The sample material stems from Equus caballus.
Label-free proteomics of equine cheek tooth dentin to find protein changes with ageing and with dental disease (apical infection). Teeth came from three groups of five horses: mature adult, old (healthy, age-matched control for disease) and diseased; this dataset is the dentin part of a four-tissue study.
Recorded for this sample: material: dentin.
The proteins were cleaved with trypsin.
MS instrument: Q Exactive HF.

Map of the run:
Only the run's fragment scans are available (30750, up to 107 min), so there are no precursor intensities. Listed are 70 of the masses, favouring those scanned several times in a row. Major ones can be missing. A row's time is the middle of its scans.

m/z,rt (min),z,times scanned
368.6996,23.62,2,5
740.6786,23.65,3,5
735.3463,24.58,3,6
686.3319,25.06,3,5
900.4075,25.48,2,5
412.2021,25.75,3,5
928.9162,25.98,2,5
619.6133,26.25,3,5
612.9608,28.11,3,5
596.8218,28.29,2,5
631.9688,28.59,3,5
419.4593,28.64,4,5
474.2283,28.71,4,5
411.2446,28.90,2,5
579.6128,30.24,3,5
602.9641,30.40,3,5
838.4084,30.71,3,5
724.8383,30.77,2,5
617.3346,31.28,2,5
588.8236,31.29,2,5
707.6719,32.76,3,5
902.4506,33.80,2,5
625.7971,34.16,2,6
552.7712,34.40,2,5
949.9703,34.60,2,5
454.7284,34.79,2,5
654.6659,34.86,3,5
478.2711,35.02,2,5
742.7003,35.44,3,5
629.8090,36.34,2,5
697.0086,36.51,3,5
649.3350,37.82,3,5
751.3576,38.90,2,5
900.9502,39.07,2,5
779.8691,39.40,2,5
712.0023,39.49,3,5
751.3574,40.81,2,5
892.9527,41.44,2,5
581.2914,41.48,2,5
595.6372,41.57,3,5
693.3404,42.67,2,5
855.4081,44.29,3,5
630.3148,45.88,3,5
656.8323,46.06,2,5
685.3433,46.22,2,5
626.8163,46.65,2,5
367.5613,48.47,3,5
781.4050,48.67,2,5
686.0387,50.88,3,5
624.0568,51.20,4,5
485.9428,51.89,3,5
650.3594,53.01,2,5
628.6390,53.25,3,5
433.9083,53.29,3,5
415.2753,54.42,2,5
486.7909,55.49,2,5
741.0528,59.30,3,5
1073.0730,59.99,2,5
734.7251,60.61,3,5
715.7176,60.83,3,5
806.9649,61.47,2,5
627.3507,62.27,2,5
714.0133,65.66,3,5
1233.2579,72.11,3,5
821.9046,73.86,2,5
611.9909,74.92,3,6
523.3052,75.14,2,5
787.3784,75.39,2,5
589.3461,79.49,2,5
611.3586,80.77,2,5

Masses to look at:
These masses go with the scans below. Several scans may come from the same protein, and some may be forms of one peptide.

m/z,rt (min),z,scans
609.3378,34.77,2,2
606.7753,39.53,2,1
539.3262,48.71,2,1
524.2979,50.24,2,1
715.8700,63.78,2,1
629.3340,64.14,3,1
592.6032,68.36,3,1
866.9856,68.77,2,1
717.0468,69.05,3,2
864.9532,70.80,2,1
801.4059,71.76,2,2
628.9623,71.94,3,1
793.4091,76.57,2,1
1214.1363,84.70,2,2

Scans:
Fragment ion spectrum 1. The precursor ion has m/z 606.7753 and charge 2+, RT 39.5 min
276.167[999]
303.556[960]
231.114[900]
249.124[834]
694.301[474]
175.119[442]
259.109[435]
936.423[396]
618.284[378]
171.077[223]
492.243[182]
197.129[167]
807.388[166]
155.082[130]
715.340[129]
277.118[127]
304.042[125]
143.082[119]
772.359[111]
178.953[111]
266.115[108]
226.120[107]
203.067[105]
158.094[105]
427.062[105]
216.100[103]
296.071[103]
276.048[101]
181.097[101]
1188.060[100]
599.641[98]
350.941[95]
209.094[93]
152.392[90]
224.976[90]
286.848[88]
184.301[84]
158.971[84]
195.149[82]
First choice: EFEISDTDTR
Posterior probability: 0.99
Source protein: Vitrin (VIT, F6QP96)
Peak labels: y1 (175.12) | y2 (276.17) | y4 (492.24) | y6 (694.30) | y7 (807.39) | y8 (936.42) | b2 (277.12) | y1-NH3 (158.09) | b2-H2O (259.11) | a2 (249.12) | internal SD (203.07)

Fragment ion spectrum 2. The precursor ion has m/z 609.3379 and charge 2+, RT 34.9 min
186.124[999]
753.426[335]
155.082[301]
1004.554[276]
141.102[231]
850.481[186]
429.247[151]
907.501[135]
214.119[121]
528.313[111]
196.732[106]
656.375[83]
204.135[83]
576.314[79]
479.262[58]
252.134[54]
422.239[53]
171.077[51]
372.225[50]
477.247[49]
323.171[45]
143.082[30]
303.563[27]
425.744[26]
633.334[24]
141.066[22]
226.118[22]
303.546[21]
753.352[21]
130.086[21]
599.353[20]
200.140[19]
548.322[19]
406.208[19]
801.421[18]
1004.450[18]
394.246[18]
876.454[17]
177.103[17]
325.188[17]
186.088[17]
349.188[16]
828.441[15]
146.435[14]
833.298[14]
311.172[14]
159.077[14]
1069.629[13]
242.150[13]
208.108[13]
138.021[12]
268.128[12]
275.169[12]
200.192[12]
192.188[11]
First choice: GPPGPAGVVGPQGK
Posterior probability: 0.95
Source protein: Collagen type V alpha 3 chain (COL5A3, A0A9L0S3F4)
Peak labels: y2 (204.14) | y4 (429.25) | b2 (155.08) | b3 (252.13) | b5 (406.21) | b6 (477.25) | b8 (633.33) | y1-NH3 (130.09) | y2-H2O (186.12)

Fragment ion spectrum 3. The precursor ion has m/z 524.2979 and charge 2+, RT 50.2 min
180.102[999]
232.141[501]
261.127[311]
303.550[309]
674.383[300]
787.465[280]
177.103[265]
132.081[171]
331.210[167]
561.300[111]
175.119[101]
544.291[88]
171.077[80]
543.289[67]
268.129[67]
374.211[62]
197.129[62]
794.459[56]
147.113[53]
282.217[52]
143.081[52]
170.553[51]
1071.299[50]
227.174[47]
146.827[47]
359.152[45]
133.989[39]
First choice: LM[Oxidation]ILITDGR
Posterior probability: 0.99
Source protein: Vitrin (VIT, F6QP96)
Peak labels: y1 (175.12) | y2 (232.14) | y5 (561.30) | y6 (674.38) | y7 (787.47) | b2 (261.13) | b3 (374.21) | y5-H2O (543.29) | b2-CH4SO (197.13)

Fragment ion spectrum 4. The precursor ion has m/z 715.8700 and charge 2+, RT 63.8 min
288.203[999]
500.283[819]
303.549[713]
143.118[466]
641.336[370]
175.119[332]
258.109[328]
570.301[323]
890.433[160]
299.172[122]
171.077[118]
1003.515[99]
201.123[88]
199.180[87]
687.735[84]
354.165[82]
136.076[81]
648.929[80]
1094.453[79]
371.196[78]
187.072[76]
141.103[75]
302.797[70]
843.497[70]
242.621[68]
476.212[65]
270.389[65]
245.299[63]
First choice: GLQELFQDPDLR
Posterior probability: 0.99
Source protein: Serpin family F member 2 (SERPINF2, A0A9L0TER8)
Peak labels: y1 (175.12) | y2 (288.20) | y4 (500.28) | y7 (890.43) | y8 (1003.52) | b3 (299.17) | a2 (143.12) | internal QE (258.11) | internal LQE (371.20)

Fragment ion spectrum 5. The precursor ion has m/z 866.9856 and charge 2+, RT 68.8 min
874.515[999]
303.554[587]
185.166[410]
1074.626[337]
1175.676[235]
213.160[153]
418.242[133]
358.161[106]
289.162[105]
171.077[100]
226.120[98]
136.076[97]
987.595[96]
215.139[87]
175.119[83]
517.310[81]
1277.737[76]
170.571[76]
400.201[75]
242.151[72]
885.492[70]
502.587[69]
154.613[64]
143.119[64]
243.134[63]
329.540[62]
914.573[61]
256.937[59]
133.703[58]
First choice: VLEDTTSLPLFVGSVR
Posterior probability: 0.90
Source protein: Serpin family F member 2 (SERPINF2, A0A9L0TER8)
Peak labels: y1 (175.12) | y4 (418.24) | y5 (517.31) | y8 (874.52) | y9 (987.60) | y10 (1074.63) | y11 (1175.68) | b2 (213.16) | a2 (185.17) | internal LE-CO (215.14) | internal LE (243.13) | internal LED (358.16)

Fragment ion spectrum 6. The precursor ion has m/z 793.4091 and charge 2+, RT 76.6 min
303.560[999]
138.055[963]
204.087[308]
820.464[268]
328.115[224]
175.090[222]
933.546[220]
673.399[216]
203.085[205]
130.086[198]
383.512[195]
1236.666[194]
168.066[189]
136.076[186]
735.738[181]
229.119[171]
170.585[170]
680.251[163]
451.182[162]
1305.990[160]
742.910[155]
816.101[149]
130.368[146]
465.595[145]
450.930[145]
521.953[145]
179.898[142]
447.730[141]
First choice: MAFSTDLFSLVAQR
Posterior probability: 0.90
Source protein: Serpin family F member 2 (SERPINF2, A0A9L0TER8)
Peak labels: y6 (673.40) | y7 (820.46) | y8 (933.55) | y11 (1236.67) | b2 (203.09) | a2 (175.09)

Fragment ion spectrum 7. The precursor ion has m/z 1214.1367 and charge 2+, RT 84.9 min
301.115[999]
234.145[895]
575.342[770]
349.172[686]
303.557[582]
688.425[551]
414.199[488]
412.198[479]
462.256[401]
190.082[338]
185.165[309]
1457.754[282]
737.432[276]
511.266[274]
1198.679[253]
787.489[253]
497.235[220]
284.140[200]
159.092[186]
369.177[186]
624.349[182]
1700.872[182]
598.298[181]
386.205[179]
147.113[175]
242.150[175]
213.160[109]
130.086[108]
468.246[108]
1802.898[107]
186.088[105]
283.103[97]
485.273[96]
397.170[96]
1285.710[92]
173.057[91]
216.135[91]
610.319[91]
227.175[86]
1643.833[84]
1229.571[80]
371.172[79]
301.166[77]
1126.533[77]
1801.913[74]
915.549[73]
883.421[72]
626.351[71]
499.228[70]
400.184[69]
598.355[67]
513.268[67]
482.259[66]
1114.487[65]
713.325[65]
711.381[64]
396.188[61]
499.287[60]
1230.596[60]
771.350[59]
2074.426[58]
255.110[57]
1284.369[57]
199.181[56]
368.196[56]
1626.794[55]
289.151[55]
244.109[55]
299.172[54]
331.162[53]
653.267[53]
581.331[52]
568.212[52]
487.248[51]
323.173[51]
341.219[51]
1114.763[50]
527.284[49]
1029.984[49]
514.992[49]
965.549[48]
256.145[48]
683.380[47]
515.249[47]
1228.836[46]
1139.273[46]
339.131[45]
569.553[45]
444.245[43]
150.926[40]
First choice: LVN[Deamidated]GQLTGWGDSPWQVILLDSK
Posterior probability: 0.85
Next best: LVNGQ[Deamidated]LTGWGDSPWQVILLDSK - 0.10
Source protein: Vitamin K-dependent protein C (PROC, A0A5F5PZL5)
Peak labels, taking the likeliest candidate: y1 (147.11) | y2 (234.15) | y3 (349.17) | y4 (462.26) | y5 (575.34) | y6 (688.43) | y7 (787.49) | y8 (915.55) | y10 (1198.68) | y11 (1285.71) | y13 (1457.75) | y14 (1643.83) | y15 (1700.87) | y16 (1801.91) | b2 (213.16) | b5 (513.27) | b6 (626.35) | b12 (1229.57) | y1-NH3 (130.09) | y2-H2O (216.14) | y3-H2O (331.16) | y4-H2O (444.25) | y14-NH3 (1626.79) | a2 (185.17) | a5 (485.27) | a6 (598.36) | internal N[Deamidated]G (173.06) | internal GQ (186.09) | internal IL-CO (199.18) | internal IL (227.18) | internal QL (242.15) | internal GW (244.11) | internal PW-CO (256.15) | internal PW (284.14) | internal GQL (299.17) | internal N[Deamidated]GQ (301.12) | internal QVI (341.22) | internal SPW (371.17) | internal VN[Deamidated]GQ (400.18) | internal PWQ (412.20) | internal N[Deamidated]GQL (414.20) | internal SPWQ (499.23) | internal PWQV (511.27) | internal PWQVI (624.35) | internal PWQVIL (737.43) | immonium W (159.09)

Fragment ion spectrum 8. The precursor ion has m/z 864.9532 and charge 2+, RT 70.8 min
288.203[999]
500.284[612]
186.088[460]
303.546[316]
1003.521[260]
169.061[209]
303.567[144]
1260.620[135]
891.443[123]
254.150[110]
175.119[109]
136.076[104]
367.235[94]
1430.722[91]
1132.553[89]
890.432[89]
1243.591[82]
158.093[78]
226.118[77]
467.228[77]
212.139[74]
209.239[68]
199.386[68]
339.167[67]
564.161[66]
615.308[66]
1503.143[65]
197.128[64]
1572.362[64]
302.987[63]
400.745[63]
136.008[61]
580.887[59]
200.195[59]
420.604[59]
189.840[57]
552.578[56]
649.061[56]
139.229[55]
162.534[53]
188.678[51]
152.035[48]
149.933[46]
Compared with scan 4, this peptide measures about 298.17 Da heavier. The peaks in common include scan 4's y1, y2, y4, y7 and y8.
First choice: GQLGLQELFQDPDLR
Posterior probability: 0.99
Source protein: Serpin family F member 2 (SERPINF2, A0A9L0TER8)
Peak labels: y1 (175.12) | y2 (288.20) | y4 (500.28) | y5 (615.31) | y7 (890.43) | y8 (1003.52) | y9 (1132.55) | y10 (1260.62) | y12 (1430.72) | b2 (186.09) | y10-NH3 (1243.59) | b2-NH3 (169.06) | b4-NH3 (339.17) | a2 (158.09)

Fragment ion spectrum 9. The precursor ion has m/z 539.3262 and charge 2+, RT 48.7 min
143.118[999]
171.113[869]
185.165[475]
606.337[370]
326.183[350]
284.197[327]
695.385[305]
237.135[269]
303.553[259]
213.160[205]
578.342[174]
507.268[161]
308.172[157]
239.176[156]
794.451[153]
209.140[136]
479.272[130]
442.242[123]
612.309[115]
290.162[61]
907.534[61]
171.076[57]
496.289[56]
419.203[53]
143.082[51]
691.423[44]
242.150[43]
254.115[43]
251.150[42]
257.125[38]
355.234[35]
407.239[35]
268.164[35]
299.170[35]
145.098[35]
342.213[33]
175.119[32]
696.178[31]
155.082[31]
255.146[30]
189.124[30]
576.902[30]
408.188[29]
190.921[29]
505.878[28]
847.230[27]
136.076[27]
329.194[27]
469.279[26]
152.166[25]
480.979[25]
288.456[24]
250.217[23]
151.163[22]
First choice: AVLVAQGLHVA
Posterior probability: 0.99
Source protein: Secreted phosphoprotein 1 (SPP1, F7AYC1)
Peak labels: y2 (189.12) | y3 (326.18) | y5 (496.29) | y7 (695.39) | y8 (794.45) | y9 (907.53) | b2 (171.11) | b3 (284.20) | y3-H2O (308.17) | a2 (143.12) | internal VL-CO (185.17) | internal HV-CO (209.14) | internal VL (213.16) | internal HV (237.14) | internal LH (251.15) | internal AQG (257.13) | internal VAQ (299.17) | internal GLHV (407.24)

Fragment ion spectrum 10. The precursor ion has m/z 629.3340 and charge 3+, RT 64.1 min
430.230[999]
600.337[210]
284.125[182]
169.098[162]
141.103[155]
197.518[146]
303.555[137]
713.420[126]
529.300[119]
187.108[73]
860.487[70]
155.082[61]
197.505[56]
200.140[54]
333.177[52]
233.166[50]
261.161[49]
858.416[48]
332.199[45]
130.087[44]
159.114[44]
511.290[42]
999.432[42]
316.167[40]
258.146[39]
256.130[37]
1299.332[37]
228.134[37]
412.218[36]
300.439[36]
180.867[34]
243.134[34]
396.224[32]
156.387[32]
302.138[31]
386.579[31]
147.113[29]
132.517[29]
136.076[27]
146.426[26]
First choice: VSVNLEESPAFLAVPGEK
Posterior probability: 0.90
Source protein: Alpha-2-macroglobulin (A2M, F6RI47)
Peak labels: y1 (147.11) | y3 (333.18) | y4 (430.23) | y5 (529.30) | y6 (600.34) | y7 (713.42) | y8 (860.49) | b2 (187.11) | b8 (858.42) | y1-NH3 (130.09) | y2-H2O (258.15) | y4-H2O (412.22) | y5-H2O (511.29) | b2-H2O (169.10) | a2 (159.11) | internal PG (155.08) | internal NL-CO (200.14) | internal NL (228.13) | internal FL-CO (233.17) | internal LE (243.13) | internal SPA (256.13) | internal FL (261.16) | internal PGE (284.13) | internal PAF (316.17) | internal AFL (332.20)

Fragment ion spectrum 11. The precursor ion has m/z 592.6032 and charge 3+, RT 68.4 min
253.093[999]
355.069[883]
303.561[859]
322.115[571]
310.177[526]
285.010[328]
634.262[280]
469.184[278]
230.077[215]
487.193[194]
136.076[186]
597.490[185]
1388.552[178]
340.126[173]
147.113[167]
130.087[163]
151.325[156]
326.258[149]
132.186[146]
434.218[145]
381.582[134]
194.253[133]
First choice: DHSFFVDEFDNLYK
Posterior probability: 0.90
Source protein: Vitrin (VIT, F6QP96)
Peak labels: y1 (147.11) | y2 (310.18) | b2 (253.09) | b3 (340.13) | b4 (487.19) | b5 (634.26) | y1-NH3 (130.09) | b3-H2O (322.12) | b4-H2O (469.18) | internal DN (230.08) | immonium Y (136.08)

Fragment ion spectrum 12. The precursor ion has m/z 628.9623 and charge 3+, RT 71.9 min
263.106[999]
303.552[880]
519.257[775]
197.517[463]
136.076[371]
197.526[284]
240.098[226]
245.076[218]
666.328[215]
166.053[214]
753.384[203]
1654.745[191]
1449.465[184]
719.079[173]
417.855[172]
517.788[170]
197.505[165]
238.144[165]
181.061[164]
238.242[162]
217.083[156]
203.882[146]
First choice: EDFLEQSEQLFGAKPM[Oxidation]
Posterior probability: 0.85
Source protein: Serpin family F member 2 (SERPINF2, A0A9L0TER8)
Peak labels: y1 (166.05) | y2 (263.11) | y5 (519.26) | y6 (666.33) | b2 (245.08) | a2 (217.08)

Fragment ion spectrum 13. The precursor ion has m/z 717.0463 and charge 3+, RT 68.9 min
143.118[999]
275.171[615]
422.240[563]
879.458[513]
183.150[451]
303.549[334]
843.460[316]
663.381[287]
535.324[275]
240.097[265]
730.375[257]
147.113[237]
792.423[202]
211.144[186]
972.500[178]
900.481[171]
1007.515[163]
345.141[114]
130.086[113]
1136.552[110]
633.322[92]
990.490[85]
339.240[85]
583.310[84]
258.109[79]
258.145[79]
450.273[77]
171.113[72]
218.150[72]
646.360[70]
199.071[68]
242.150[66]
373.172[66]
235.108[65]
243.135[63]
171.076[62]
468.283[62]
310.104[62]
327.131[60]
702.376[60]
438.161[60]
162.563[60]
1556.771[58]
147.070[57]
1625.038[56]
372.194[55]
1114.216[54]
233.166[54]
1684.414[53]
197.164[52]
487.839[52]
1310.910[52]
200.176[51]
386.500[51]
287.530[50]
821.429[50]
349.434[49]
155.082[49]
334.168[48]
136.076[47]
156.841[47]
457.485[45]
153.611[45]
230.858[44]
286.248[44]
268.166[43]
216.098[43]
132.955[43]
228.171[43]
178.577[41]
First choice: GLPIKEDFLEQSEQLFGAK
Posterior probability: 0.99
Source protein: Serpin family F member 2 (SERPINF2, A0A9L0TER8)
Peak labels: y1 (147.11) | y2 (218.15) | y3 (275.17) | y4 (422.24) | y5 (535.32) | y6 (663.38) | y7 (792.42) | y8 (879.46) | y9 (1007.52) | y10 (1136.55) | b2 (171.11) | b3 (268.17) | b8 (900.48) | y1-NH3 (130.09) | y3-NH3 (258.15) | y6-NH3 (646.36) | y9-NH3 (990.49) | a2 (143.12) | internal LP-CO (183.15) | internal LP (211.14) | internal QS (216.10) | internal EQ-H2O (240.10) | internal QL (242.15) | internal LE (243.14) | internal EQ (258.11) | internal EQS-H2O (327.13) | internal PIK (339.24) | internal EQS (345.14) | internal KED (373.17) | internal PIKE (468.28) | internal PIKED (583.31) | internal PIKEDF (730.38)

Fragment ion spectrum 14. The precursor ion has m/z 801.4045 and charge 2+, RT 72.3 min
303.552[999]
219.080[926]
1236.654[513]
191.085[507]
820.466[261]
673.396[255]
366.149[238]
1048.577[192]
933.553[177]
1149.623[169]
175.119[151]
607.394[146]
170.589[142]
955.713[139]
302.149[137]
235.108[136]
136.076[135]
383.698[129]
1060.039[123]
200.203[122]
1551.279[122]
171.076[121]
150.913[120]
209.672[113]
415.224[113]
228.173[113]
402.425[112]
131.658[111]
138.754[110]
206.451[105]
Against scan 6, the neutral mass is about 15.99 Da heavier. Shared peaks include scan 6's y6, y7, y8 and y11. Moved by the same mass: that scan's b2 to 219.08.
First choice: M[Oxidation]AFSTDLFSLVAQR
Posterior probability: 0.99
Source protein: Serpin family F member 2 (SERPINF2, A0A9L0TER8)
Peak labels: y1 (175.12) | y6 (673.40) | y7 (820.47) | y8 (933.55) | y9 (1048.58) | y10 (1149.62) | y11 (1236.65) | b2 (219.08) | b3 (366.15) | b3-CH4SO (302.15) | a2 (191.09) | internal FS (235.11)

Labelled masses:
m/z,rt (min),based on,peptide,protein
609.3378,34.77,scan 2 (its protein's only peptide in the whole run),GPPGPAGVVGPQGK,COL5A3 (rests on one peptide)
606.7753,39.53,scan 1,EFEISDTDTR,VIT
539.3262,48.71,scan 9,AVLVAQGLHVA,SPP1
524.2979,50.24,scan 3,LM[Oxidation]ILITDGR,VIT
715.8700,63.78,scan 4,GLQELFQDPDLR,SERPINF2
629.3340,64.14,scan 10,VSVNLEESPAFLAVPGEK,A2M
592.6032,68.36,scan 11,DHSFFVDEFDNLYK,VIT
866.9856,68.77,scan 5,VLEDTTSLPLFVGSVR,SERPINF2
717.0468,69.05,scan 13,GLPIKEDFLEQSEQLFGAK,SERPINF2
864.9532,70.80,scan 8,GQLGLQELFQDPDLR,SERPINF2
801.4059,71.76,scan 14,M[Oxidation]AFSTDLFSLVAQR,SERPINF2
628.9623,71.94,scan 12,EDFLEQSEQLFGAKPM[Oxidation],SERPINF2
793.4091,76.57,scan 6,MAFSTDLFSLVAQR,SERPINF2
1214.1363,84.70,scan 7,LVN[Deamidated]GQLTGWGDSPWQVILLDSK (site uncertain),PROC

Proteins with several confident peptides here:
- Scans 1, 3 and 11: 3 peptides of Vitrin (VIT, F6QP96). These scans cover residues 573-582, 645-653 and 695-708 of its 727 residues.
- Scans 4, 5, 6, 8, 12, 13 and 14: 6 peptides of Serpin family F member 2 (SERPINF2, A0A9L0TER8). These scans cover residues 151-164, 235-255, 416-430 and 483-498 of its 555 residues.